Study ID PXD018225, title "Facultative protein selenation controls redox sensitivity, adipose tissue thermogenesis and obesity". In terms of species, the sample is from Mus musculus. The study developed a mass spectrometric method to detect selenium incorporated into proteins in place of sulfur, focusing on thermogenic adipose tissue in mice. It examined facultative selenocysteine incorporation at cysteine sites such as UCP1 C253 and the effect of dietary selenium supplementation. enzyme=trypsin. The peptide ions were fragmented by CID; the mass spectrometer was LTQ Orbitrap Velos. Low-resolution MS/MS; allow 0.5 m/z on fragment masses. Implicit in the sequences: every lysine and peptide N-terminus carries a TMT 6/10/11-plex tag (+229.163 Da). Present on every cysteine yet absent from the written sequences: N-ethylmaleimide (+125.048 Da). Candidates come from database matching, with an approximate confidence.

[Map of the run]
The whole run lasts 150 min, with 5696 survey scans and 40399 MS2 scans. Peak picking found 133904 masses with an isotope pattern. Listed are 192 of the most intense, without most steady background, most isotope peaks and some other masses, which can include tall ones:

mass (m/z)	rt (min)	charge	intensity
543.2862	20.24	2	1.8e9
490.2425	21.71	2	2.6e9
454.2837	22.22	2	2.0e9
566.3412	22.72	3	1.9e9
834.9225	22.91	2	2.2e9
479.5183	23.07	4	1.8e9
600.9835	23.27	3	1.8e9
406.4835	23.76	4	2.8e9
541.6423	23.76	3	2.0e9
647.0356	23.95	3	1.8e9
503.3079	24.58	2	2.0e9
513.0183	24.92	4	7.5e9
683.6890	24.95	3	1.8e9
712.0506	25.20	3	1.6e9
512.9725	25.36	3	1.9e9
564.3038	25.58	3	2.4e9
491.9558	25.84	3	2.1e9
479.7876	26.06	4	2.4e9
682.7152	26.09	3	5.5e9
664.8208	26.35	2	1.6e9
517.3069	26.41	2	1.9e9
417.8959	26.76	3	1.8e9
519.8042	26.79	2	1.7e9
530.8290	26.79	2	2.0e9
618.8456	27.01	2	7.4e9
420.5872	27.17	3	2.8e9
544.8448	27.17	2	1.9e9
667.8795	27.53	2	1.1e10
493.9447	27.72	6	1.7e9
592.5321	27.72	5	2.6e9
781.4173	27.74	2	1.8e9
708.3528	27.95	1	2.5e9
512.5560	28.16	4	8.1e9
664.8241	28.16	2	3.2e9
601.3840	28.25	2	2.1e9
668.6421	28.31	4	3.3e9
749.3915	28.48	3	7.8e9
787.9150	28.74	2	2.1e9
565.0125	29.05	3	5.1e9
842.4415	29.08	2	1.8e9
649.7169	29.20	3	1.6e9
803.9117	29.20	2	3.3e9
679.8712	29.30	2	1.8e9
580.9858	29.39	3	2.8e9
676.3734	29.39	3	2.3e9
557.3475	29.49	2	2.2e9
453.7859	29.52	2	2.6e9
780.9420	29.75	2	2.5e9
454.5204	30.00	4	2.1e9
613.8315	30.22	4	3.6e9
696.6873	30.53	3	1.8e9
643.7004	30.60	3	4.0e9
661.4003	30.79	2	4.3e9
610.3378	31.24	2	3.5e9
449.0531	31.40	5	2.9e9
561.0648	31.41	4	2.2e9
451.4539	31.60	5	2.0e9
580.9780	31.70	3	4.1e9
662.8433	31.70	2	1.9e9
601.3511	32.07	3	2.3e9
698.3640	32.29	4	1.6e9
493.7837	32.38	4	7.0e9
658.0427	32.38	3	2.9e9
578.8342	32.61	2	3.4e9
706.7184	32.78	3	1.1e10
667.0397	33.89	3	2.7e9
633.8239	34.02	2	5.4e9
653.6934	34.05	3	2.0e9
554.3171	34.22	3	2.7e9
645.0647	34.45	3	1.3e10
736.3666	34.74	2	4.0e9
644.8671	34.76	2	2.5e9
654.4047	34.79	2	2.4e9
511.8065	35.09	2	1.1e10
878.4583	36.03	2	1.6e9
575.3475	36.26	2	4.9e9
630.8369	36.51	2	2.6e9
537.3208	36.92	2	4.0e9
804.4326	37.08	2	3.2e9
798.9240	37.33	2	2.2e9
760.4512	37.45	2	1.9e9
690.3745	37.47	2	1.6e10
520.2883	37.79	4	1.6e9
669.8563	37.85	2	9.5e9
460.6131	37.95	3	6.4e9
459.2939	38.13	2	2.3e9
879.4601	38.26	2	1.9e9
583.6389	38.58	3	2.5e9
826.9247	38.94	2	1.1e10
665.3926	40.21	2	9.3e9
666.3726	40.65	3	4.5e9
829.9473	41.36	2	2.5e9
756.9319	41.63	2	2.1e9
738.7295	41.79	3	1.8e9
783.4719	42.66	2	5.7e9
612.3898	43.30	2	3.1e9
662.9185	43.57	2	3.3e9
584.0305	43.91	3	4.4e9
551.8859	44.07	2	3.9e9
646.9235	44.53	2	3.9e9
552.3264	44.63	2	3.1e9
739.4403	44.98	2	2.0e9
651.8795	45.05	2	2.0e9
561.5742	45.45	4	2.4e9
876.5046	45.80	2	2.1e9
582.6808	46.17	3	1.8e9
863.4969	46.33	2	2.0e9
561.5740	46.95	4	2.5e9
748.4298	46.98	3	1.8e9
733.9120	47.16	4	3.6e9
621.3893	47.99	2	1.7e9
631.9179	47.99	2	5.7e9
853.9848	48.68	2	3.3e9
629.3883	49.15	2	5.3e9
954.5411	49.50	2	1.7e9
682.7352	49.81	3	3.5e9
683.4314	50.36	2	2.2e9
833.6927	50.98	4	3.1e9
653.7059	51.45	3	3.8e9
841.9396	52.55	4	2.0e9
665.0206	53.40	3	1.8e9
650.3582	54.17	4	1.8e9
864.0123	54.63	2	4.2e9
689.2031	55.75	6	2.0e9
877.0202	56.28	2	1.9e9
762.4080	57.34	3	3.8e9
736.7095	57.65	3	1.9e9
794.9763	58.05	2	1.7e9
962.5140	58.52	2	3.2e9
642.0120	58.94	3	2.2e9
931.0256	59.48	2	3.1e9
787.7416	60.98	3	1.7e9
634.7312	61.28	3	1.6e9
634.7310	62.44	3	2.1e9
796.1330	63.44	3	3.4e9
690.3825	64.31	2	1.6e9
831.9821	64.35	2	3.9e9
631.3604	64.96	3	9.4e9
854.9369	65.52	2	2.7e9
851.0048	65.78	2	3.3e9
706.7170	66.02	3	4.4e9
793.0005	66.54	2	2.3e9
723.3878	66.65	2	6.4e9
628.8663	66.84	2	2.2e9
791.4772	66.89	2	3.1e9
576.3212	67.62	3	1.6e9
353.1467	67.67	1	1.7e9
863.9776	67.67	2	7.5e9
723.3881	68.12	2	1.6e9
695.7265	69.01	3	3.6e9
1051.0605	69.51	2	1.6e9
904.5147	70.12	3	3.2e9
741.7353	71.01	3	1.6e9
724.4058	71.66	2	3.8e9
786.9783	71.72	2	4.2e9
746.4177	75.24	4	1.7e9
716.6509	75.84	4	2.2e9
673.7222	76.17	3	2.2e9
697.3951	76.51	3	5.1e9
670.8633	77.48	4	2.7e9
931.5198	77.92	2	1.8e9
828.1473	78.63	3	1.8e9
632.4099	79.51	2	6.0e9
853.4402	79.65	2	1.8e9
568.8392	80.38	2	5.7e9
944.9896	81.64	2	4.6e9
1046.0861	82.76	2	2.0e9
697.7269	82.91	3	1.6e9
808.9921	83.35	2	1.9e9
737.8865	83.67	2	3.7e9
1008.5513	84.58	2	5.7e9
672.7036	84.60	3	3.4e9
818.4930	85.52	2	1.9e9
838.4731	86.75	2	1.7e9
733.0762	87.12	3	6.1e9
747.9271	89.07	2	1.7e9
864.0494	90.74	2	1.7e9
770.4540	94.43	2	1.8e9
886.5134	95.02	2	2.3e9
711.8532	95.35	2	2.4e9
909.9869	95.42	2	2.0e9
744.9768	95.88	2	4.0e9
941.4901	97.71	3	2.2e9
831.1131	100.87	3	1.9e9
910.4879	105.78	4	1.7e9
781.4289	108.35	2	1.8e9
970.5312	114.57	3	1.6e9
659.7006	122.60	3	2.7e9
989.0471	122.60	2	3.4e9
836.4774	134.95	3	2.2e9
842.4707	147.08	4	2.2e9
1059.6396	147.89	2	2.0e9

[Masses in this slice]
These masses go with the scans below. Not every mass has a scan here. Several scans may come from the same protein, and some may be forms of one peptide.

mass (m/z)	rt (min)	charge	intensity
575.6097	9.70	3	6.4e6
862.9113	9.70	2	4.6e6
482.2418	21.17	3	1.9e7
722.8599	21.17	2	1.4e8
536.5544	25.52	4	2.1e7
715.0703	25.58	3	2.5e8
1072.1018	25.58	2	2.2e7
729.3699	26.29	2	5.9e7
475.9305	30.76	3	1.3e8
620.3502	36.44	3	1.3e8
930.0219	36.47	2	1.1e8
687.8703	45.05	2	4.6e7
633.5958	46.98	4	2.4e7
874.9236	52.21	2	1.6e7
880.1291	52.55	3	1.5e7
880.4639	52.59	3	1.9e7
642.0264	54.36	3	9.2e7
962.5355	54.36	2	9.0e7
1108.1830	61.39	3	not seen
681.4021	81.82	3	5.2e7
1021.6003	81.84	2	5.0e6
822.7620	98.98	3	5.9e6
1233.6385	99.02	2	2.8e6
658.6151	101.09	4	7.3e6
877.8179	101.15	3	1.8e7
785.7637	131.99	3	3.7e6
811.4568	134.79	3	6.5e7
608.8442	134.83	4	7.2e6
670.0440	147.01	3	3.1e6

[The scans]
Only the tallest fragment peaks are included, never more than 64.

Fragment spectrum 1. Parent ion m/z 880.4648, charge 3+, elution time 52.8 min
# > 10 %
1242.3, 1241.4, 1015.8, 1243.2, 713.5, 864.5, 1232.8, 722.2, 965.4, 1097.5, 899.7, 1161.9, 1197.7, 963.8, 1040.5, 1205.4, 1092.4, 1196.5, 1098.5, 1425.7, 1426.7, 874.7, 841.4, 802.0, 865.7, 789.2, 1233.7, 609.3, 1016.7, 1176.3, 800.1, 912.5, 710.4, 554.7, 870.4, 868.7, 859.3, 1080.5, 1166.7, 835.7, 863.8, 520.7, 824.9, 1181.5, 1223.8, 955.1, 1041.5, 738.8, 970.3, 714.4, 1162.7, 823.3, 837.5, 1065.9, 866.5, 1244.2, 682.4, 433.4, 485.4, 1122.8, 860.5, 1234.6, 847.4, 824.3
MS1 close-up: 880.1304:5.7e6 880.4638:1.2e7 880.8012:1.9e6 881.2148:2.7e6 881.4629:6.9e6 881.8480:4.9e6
Fragment ions:
- y7, 713.5
- y10, 1040.5
- y14^2, 722.2
- y17^2, 835.7
- y19^2, 899.7
- y20^2, 965.4
- y21^2, 1015.8
- y23^2, 1161.9
- b3, 609.3
- b4, 710.4
- b5, 841.4
- b6, 912.5
- b9, 1097.5
- b10, 1196.5
- b17^2, 963.8
- b22^2, 1176.3
- b23^2, 1232.8
- b5-H2O, 823.3
- b23-H2O^2, 1223.8
- y5-H2O or b7^2, 485.4
- y10^2 or b8^2, 520.7
- y16^2 or b14^2, 800.1
- y22^2 or b9-NH3, 1080.5
- y7 isotope, 714.4
- y10 isotope, 1041.5
- b9 isotope, 1098.5
Rank 1: SYETMAGAGVPFSANGRPLASGIR as its M+1 isotope (0.85) / SYETMAGAGVPFSAN(deam)GRPLASGIR (0.15)
Protein: Metastasis-associated protein MTA2 (Mta2, Q9R190)

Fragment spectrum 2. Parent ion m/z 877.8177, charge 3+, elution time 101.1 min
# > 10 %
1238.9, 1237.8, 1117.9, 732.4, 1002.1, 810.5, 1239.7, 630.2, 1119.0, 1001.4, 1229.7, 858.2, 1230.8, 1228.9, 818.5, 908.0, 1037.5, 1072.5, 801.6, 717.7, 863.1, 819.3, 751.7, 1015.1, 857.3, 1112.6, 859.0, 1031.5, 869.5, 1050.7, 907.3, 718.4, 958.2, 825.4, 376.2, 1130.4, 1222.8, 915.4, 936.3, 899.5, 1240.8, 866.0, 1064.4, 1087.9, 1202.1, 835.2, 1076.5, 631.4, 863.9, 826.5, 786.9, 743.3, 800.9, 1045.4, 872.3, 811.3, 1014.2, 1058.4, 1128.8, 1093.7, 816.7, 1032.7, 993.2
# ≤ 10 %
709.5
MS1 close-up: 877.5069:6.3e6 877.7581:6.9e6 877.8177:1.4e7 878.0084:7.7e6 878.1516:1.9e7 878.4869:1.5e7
Fragment ions:
- y1, 376.2
- y5, 818.5
- y7, 1031.5
- y9^2, 751.7
- y15^2, 1087.9
- b3, 630.2
- b4, 743.3
- b6, 1001.4
- b7, 1130.4
- b9^2, 800.9
- b10^2, 858.2
- b11^2, 907.3
- b12^2, 958.2
- b13^2, 1015.1
- b14^2, 1072.5
- b15^2, 1128.8
- b3 isotope, 631.4
- y7 isotope, 1032.7
Rank 1: CGDLEEELKNVTNNLK (0.99)
Protein: Tropomyosin alpha-4 chain (Tpm4, Q6IRU2)

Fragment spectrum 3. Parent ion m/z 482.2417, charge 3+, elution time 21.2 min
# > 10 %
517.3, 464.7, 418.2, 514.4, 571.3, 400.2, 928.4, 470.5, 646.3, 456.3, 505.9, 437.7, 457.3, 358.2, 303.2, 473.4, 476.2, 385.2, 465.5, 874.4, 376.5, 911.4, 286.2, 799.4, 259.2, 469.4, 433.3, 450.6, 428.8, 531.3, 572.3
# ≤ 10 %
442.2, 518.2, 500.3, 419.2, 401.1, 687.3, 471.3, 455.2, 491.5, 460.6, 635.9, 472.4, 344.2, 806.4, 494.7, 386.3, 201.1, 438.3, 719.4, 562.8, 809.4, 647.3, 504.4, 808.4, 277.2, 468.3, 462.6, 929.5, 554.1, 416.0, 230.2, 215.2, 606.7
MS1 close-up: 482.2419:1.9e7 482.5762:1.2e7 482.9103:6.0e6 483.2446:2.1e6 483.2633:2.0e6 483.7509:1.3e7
Fragment ions:
- y2, 303.2
- y3, 418.2
- y4, 517.3
- y4^2, 259.2
- y5, 646.3
- y6, 874.4
- y6^2, 437.7
- y7^2, 494.7
- b1, 358.2
- b3, 571.3
- b4, 799.4
- b4^2, 400.2
- b5, 928.4
- b5^2, 464.7
- b6^2, 514.4
- b8^2, 635.9
- y4-NH3, 500.3
- y6-H2O^2, 428.8
- b7-H2O^2, 562.8
- y2-NH3 or b3^2, 286.2
- precursor-H2O^3, 476.2
- y3 isotope, 419.2
- y4 isotope, 518.2
- b3 isotope, 572.3
- y5 isotope, 647.3
- b5 isotope, 929.5
Rank 1: QVNCEVDQR (0.99)
Protein: Acetyl-CoA carboxylase 1 (Acaca, Q5SWU9)

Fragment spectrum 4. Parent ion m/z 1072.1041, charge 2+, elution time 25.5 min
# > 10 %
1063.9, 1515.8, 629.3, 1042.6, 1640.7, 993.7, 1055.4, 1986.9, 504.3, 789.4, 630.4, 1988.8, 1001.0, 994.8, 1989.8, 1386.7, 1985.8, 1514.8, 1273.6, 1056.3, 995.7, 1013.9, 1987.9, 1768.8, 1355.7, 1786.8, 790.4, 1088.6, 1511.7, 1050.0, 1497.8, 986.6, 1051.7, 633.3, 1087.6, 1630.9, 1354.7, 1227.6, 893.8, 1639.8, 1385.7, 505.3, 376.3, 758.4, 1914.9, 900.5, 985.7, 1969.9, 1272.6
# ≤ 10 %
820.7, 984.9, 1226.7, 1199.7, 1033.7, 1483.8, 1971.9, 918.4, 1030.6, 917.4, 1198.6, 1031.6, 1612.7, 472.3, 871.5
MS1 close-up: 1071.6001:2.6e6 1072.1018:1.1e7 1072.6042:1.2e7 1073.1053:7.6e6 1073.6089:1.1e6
Fragment ions:
- y1, 376.3
- y2, 504.3
- y3, 633.3
- y5, 789.4
- y6, 917.4
- y7, 1030.6
- y8, 1087.6
- y10, 1272.6
- y11, 1385.7
- y12, 1514.8
- b3, 629.3
- b4, 758.4
- b5, 871.5
- b9, 1226.7
- b10, 1354.7
- b13, 1639.8
- y12-NH3, 1497.8
- a6 or y6-NH3, 900.5
- precursor-NH3^2, 1063.9
- y2 isotope, 505.3
Rank 1: QRDELGQGLQGVEQK (0.99)
Protein: Cytoskeleton-associated protein 4 (Ckap4, Q8BMK4)

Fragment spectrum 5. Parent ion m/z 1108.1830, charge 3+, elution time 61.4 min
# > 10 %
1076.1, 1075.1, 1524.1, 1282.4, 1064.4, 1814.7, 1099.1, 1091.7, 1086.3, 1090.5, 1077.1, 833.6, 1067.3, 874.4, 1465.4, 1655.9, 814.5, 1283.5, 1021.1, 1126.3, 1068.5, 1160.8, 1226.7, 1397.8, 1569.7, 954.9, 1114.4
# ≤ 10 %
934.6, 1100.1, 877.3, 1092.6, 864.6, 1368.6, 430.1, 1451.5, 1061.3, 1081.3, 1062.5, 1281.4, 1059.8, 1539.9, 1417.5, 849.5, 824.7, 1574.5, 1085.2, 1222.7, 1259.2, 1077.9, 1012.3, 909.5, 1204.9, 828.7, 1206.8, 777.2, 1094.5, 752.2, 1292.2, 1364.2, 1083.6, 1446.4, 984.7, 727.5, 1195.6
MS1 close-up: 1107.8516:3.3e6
Fragment ions:
- y11, 1282.4
- y14, 1569.7
- y17^2, 934.6
- y22^2, 1206.8
- y27^2, 1446.4
- b2, 430.1
- b7, 909.5
- b12^2, 727.5
- b14, 1655.9
- b14^2, 828.7
- b25^2, 1417.5
- b27^2, 1524.1
- b28^2, 1574.5
- y24-H2O^2, 1292.2
- y16^2 or b15^2, 877.3
- y11 isotope, 1283.5
Rank 1: VTPPPTSPYLNGDSPESAN(deam)GDMDMENVTR as its M+1 isotope (0.40) / VTPPPTSPYLN(deam)GDSPESANGDMDMENVTR as its M+1 isotope (0.35)
Protein: Peripheral plasma membrane protein CASK (Cask, O70589), if the peptide is right

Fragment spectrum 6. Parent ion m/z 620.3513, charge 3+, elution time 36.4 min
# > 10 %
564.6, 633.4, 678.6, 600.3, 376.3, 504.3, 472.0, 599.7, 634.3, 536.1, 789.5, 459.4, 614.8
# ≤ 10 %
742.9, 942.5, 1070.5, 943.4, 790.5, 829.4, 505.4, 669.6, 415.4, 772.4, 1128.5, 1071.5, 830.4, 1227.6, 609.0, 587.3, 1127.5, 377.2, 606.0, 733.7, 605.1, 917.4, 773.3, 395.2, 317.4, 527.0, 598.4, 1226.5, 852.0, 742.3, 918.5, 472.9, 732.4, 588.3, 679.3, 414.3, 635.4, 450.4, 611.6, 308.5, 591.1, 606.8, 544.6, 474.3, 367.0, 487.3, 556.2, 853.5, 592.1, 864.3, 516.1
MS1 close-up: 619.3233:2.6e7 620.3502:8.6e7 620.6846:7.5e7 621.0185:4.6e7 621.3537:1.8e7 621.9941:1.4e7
Relative to scan 4, this peptide measures about 284.16 Da lighter. The peaks in common include scan 4's y1, y2, y3, y5 and y6. Moved by the same mass: scan 4's b4 to 474.3 (b2 here), b5 to 587.3 (b3 here), b9 to 942.5 (b7 here), b10 to 1070.5 (b8 here).
Fragment ions:
- y1, 376.3
- y2, 504.3
- y3, 633.4
- y4, 732.4
- y5, 789.5
- y5^2, 395.2
- y6, 917.4
- y6^2, 459.4
- b2, 474.3
- b3, 587.3
- b5, 772.4
- b6, 829.4
- b7, 942.5
- b7^2, 472.0
- b8, 1070.5
- b8^2, 536.1
- b9, 1127.5
- b9^2, 564.6
- b11^2, 678.6
- y2-NH3, 487.3
- b11-H2O^2, 669.6
- y1 isotope, 377.2
- y2 isotope, 505.4
- y3 isotope, 634.3
- b5 isotope, 773.3
- y5 isotope, 790.5
- b6 isotope, 830.4
- b8 isotope, 1071.5
Rank 1: DELGQGLQGVEQK (0.99)
Protein: Cytoskeleton-associated protein 4 (Ckap4, Q8BMK4)

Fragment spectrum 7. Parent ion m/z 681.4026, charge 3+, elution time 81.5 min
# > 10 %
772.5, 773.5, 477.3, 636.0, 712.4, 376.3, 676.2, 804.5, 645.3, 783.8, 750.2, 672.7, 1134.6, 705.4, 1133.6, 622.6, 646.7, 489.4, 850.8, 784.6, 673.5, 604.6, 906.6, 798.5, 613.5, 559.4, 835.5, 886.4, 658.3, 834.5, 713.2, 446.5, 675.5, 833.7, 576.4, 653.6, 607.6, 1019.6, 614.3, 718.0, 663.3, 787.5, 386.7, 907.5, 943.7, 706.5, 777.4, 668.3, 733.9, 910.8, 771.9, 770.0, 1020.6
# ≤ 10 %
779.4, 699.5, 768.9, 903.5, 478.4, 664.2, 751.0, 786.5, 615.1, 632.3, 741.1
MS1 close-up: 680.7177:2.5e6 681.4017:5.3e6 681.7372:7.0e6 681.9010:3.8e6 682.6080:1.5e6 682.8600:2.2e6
Fragment ions:
- y1, 376.3
- y2, 489.4
- y3, 675.5
- y4, 772.5
- y4^2, 386.7
- y8^2, 604.6
- y10^2, 750.2
- y12^2, 850.8
- b5, 835.5
- b6, 906.6
- b7, 1019.6
- b9^2, 636.0
- b11^2, 777.4
- y4 isotope, 773.5
- b6 isotope, 907.5
- b7 isotope, 1020.6
Rank 1: ITVYEALNHPWLK (0.99)
Protein: Peripheral plasma membrane protein CASK (Cask, O70589)

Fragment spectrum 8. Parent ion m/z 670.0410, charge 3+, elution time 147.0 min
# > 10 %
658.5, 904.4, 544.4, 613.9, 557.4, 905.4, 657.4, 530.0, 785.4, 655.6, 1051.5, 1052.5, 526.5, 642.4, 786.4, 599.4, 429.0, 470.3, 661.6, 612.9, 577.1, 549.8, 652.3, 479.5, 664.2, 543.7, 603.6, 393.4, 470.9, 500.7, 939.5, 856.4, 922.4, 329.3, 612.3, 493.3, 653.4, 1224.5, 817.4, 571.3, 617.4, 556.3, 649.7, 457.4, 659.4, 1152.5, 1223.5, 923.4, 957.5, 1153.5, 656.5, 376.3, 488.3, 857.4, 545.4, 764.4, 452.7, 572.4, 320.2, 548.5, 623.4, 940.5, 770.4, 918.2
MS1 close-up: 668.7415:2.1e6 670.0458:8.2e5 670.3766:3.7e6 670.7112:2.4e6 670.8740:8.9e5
Fragment ions: -
Rank 1: unidentified

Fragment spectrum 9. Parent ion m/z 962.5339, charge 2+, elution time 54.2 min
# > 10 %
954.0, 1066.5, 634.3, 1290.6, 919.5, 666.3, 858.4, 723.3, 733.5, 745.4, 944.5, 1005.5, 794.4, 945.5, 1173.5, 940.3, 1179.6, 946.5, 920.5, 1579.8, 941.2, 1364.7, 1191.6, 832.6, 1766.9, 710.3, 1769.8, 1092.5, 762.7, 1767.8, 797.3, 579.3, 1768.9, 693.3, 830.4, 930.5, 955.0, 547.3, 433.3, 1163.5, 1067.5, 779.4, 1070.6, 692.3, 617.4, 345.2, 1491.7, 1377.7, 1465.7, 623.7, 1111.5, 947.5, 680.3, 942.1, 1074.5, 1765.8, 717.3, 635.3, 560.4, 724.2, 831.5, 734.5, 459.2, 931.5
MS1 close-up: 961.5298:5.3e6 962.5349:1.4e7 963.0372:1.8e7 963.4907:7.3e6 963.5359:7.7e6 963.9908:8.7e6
Fragment ions:
- y2, 433.3
- y3, 547.3
- y4, 634.3
- y6, 832.6
- y7, 919.5
- y8, 1066.5
- y9, 1179.6
- y11, 1364.7
- y12, 1465.7
- y13, 1579.8
- b1, 345.2
- b2, 459.2
- b3, 560.4
- b4, 617.4
- b5, 745.4
- b6, 858.4
- b7, 1005.5
- b8, 1092.5
- b9, 1191.6
- b10, 1290.6
- b11, 1377.7
- b12, 1491.7
- b8-H2O, 1074.5
- b9-H2O, 1173.5
- a5, 717.3
- a6, 830.4
- a9, 1163.5
- y5 or y12^2, 733.5
- precursor-H2O^2, 954.0
- y4 isotope, 635.3
- y7 isotope, 920.5
- y8 isotope, 1067.5
Rank 1: DNTGQIFSVVSNGK (0.99)
Protein: Thrombospondin-1 (Thbs1, P35441)

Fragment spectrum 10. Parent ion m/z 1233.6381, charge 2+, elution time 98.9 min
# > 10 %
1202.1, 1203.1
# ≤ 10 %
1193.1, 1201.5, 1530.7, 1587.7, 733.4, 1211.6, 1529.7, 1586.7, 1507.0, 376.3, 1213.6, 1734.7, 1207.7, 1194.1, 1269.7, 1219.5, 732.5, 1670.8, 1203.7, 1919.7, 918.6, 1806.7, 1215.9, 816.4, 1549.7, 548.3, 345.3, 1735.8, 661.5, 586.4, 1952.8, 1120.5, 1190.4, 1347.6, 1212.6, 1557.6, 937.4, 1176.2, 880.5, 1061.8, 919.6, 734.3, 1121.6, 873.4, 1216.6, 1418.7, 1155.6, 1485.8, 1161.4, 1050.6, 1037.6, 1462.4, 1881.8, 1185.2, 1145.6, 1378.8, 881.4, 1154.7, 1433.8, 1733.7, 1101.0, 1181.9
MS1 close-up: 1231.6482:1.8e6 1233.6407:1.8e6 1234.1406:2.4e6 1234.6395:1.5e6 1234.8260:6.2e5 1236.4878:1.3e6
Fragment ions:
- y1, 376.3
- y3, 548.3
- y4, 661.5
- y5, 732.5
- y6, 918.6
- y8, 1120.5
- y12, 1529.7
- y13, 1586.7
- b1, 345.3
- b4, 586.4
- b5, 733.4
- b7, 937.4
- b14, 1734.7
- b10-NH3, 1201.5
- b13-H2O, 1530.7
- b5 isotope, 734.3
- y8 isotope, 1121.6
- b14 isotope, 1735.8
Rank 1: N(deam)GIAFM(ox)GPPSQAMWALGDK (0.90)
Protein: Acetyl-CoA carboxylase 1 (Acaca, Q5SWU9)

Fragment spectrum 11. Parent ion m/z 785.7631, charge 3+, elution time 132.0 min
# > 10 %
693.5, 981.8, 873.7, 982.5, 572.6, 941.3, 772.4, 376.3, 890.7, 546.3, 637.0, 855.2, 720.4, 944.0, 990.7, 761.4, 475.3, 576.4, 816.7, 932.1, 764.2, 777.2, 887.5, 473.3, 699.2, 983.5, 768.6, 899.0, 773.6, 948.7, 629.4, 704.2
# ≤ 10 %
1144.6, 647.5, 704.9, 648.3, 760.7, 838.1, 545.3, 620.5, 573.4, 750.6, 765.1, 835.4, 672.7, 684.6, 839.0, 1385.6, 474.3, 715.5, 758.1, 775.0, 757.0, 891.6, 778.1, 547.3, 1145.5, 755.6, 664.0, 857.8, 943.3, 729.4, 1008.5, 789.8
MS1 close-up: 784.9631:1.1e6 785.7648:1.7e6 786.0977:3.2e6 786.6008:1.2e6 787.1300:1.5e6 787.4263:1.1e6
Fragment ions:
- y1, 376.3
- y2, 475.3
- y3, 576.4
- y4, 647.5
- y6, 835.4
- y7, 948.7
- b3, 620.5
- b10^2, 704.2
- b12^2, 789.8
- b13^2, 855.2
- b14^2, 890.7
- b15^2, 941.3
- b16^2, 990.7
- y4-H2O, 629.4
- b15-H2O^2, 932.1
- b16-H2O^2, 981.8
Rank 1: NYIPDEADFLLGMATVK (0.90)
Protein: Caspase-8 (Casp8, O89110)

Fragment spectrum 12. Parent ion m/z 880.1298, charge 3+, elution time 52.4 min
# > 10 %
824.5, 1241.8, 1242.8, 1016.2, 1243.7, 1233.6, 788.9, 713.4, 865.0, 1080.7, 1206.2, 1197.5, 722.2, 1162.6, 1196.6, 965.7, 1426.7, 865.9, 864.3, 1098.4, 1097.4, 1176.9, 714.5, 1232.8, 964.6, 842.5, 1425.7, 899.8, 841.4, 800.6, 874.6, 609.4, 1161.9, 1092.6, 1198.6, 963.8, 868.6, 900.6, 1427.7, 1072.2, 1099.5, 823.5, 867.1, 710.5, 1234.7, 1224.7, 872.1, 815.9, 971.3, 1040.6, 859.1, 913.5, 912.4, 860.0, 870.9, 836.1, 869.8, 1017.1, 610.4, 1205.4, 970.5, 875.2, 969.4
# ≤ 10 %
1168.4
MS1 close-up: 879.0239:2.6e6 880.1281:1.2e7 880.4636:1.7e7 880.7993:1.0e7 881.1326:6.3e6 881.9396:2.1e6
Fragment ions:
- y7, 713.4
- y10, 1040.6
- y14^2, 722.2
- y18^2, 864.3
- y19^2, 899.8
- y23^2, 1161.9
- b3, 609.4
- b4, 710.5
- b5, 841.4
- b6, 912.4
- b7, 969.4
- b9, 1097.4
- b10, 1196.6
- b17^2, 963.8
- b23^2, 1232.8
- y7 isotope, 714.5
Rank 1: SYETMAGAGVPFSANGRPLASGIR (0.99)
Protein: Metastasis-associated protein MTA2 (Mta2, Q9R190)

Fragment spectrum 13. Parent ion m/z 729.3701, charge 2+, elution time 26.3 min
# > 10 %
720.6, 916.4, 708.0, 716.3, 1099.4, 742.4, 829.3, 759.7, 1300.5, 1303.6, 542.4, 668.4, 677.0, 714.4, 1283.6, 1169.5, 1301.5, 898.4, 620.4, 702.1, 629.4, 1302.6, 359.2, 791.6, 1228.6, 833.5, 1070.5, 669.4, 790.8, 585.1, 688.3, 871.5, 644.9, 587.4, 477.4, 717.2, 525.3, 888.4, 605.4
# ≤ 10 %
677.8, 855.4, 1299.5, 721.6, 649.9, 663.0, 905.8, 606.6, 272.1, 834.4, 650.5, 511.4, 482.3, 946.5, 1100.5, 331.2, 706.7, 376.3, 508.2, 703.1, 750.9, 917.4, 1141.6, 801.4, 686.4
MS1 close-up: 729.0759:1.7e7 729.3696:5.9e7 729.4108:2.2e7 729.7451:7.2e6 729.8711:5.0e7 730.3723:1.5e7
Fragment ions:
- y5, 542.4
- y6, 629.4
- y7, 742.4
- y8, 871.5
- y9, 1099.4
- b1, 359.2
- b3, 716.3
- b4, 829.3
- b5, 916.4
- b7, 1070.5
- b8, 1169.5
- b9, 1283.6
- y2-NH3, 272.1
- y5-NH3, 525.3
- b5-H2O, 898.4
- a1, 331.2
- a3, 688.3
- a4, 801.4
- a5, 888.4
- a8, 1141.6
- precursor-H2O^2, 720.6
- b3 isotope, 717.2
- b5 isotope, 917.4
- y9 isotope, 1100.5
Rank 1: ECELSPGVNR (0.99)
Protein: Serrate RNA effector molecule homolog (Srrt, Q99MR6)

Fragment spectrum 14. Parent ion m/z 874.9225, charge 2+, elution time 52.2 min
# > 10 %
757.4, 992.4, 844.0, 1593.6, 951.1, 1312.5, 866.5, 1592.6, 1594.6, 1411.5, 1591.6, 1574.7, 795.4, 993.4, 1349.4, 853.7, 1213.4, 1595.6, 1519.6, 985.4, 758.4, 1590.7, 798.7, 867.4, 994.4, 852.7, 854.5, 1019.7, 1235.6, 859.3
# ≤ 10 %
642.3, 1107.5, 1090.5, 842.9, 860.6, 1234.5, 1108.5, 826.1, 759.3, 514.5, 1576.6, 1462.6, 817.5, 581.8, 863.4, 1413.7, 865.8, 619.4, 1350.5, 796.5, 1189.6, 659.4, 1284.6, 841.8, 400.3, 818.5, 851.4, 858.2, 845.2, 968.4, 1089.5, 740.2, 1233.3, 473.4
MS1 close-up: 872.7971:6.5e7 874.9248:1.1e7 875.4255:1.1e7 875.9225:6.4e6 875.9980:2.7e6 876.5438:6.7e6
Fragment ions:
- y6, 992.4
- y7, 1107.5
- y8, 1235.6
- y9, 1349.4
- y10, 1462.6
- b2, 400.3
- b4, 642.3
- b5, 757.4
- b6, 985.4
- b7, 1213.4
- b8, 1312.5
- b9, 1411.5
- b10, 1574.7
- y7-H2O, 1089.5
- b5-NH3, 740.2
- b6-NH3, 968.4
- a8, 1284.6
- precursor-H2O^2, 865.8
- b5 isotope, 758.4
- y6 isotope, 993.4
- y7 isotope, 1108.5
- y9 isotope, 1350.5
Rank 1: GLNQDCCVVYR (0.99)
Protein: Serine/threonine-protein kinase A-Raf (Araf, P04627)

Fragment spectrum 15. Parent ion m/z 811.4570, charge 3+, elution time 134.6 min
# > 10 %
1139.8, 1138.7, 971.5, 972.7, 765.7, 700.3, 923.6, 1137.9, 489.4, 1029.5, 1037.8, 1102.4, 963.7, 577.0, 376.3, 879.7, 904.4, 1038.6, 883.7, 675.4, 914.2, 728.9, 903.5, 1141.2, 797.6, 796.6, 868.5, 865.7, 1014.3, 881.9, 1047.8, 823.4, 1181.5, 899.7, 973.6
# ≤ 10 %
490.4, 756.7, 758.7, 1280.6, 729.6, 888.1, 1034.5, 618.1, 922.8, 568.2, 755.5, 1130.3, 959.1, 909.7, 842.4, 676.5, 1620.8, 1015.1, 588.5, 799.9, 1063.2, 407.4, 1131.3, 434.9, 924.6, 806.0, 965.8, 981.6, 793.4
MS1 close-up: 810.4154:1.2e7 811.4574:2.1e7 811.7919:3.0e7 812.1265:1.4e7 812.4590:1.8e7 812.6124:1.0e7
Fragment ions:
- y1, 376.3
- y2, 489.4
- y3, 588.5
- y4, 675.4
- y5, 903.5
- y6, 1034.5
- y7, 1181.5
- y8, 1280.6
- y15^2, 1037.8
- b5^2, 407.4
- b8^2, 577.0
- b10^2, 700.3
- b11^2, 765.7
- b13^2, 922.8
- b5-NH3, 796.6
- b11-H2O^2, 756.7
- b13-H2O^2, 914.2
- b14-H2O^2, 963.7
- b12^2 or y12-H2O^2, 879.7
- y2 isotope, 490.4
- y4 isotope, 676.5
Rank 1: ELNARPLEVFMCSVLK (0.99)
Protein: Small COPII coat GTPase SAR1B (Sar1b, Q9CQC9)

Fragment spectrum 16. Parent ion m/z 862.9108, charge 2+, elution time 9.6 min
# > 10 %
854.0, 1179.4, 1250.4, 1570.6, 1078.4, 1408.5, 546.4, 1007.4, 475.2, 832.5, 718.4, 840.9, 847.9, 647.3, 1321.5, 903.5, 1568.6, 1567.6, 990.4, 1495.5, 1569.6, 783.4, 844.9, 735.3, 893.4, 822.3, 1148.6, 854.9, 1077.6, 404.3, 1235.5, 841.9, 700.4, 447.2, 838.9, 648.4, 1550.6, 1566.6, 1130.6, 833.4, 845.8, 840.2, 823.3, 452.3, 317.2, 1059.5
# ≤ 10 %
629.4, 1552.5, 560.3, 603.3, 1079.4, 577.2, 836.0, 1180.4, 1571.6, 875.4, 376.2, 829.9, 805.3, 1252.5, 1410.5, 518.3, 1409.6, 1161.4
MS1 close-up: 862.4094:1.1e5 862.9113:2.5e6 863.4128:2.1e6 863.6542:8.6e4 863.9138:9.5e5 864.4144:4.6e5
Fragment ions:
- y4, 577.2
- y6, 735.3
- y7, 822.3
- y8, 893.4
- y9, 1007.4
- y10, 1078.4
- y11, 1179.4
- y12, 1250.4
- y13, 1321.5
- y14, 1408.5
- b1, 317.2
- b2, 404.3
- b3, 475.2
- b4, 546.4
- b5, 647.3
- b6, 718.4
- b7, 832.5
- b8, 903.5
- b9, 990.4
- b10, 1077.6
- b11, 1148.6
- b12, 1235.5
- b14, 1550.6
- y4-NH3, 560.3
- y7-NH3, 805.3
- y11-H2O, 1161.4
- b5-H2O, 629.4
- b6-H2O, 700.4
- b10-H2O, 1059.5
- b11-H2O, 1130.6
- a2, 376.2
- a3, 447.2
- a4, 518.3
- precursor-H2O^2, 854.0
- y7 isotope, 823.3
- b7 isotope, 833.4
- y10 isotope, 1079.4
- y11 isotope, 1180.4
- y14 isotope, 1409.6
Rank 1: SSAATANASSASCSR (0.99)
Protein: Cytoskeleton-associated protein 4 (Ckap4, Q8BMK4)

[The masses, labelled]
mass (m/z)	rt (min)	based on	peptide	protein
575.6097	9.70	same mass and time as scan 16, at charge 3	SSAATANASSASCSR	Ckap4
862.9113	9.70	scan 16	SSAATANASSASCSR	Ckap4
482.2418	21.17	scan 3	QVNCEVDQR	Acaca
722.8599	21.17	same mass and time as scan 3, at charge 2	QVNCEVDQR	Acaca
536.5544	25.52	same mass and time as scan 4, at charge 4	QRDELGQGLQGVEQK	Ckap4
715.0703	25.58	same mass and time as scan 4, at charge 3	QRDELGQGLQGVEQK	Ckap4
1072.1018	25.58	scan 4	QRDELGQGLQGVEQK	Ckap4
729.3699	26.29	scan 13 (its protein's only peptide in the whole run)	ECELSPGVNR	Srrt (rests on one peptide)
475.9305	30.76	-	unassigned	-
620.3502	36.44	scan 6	DELGQGLQGVEQK	Ckap4
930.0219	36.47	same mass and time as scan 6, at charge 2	DELGQGLQGVEQK	Ckap4
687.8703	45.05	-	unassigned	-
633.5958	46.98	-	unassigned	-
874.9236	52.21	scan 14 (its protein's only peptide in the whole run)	GLNQDCCVVYR	Araf (rests on one peptide)
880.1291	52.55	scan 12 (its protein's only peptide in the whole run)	SYETMAGAGVPFSANGRPLASGIR	Mta2 (rests on one peptide)
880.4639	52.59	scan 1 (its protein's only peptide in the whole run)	SYETMAGAGVPFSANGRPLASGIR as its M+1 isotope	Mta2 (rests on one peptide)
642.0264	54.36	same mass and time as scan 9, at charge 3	DNTGQIFSVVSNGK	Thbs1
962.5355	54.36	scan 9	DNTGQIFSVVSNGK	Thbs1
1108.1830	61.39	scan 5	VTPPPTSPYLNGDSPESAN(deam)GDMDMENVTR as its M+1 isotope (only a guess)	Cask, if the peptide is right
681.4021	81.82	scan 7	ITVYEALNHPWLK	Cask
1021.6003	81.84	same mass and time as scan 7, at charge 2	ITVYEALNHPWLK	Cask
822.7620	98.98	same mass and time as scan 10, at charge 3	N(deam)GIAFM(ox)GPPSQAMWALGDK	Acaca
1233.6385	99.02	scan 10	N(deam)GIAFM(ox)GPPSQAMWALGDK	Acaca
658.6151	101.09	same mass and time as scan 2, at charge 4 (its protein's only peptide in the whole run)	CGDLEEELKNVTNNLK	Tpm4 (rests on one peptide)
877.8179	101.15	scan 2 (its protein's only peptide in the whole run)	CGDLEEELKNVTNNLK	Tpm4 (rests on one peptide)
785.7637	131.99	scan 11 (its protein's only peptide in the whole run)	NYIPDEADFLLGMATVK	Casp8 (rests on one peptide)
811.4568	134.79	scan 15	ELNARPLEVFMCSVLK	Sar1b
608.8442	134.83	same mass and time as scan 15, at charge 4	ELNARPLEVFMCSVLK	Sar1b
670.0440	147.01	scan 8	unassigned	-

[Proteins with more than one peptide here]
- Scans 3 and 10: 2 peptides of Acetyl-CoA carboxylase 1 (Acaca, Q5SWU9). These scans cover residues 224-242 and 1338-1346 of its 2345 residues.
- Scans 4, 6 and 16: 3 peptides of Cytoskeleton-associated protein 4 (Ckap4, Q8BMK4). These scans cover residues 67-81 and 126-140 of its 575 residues.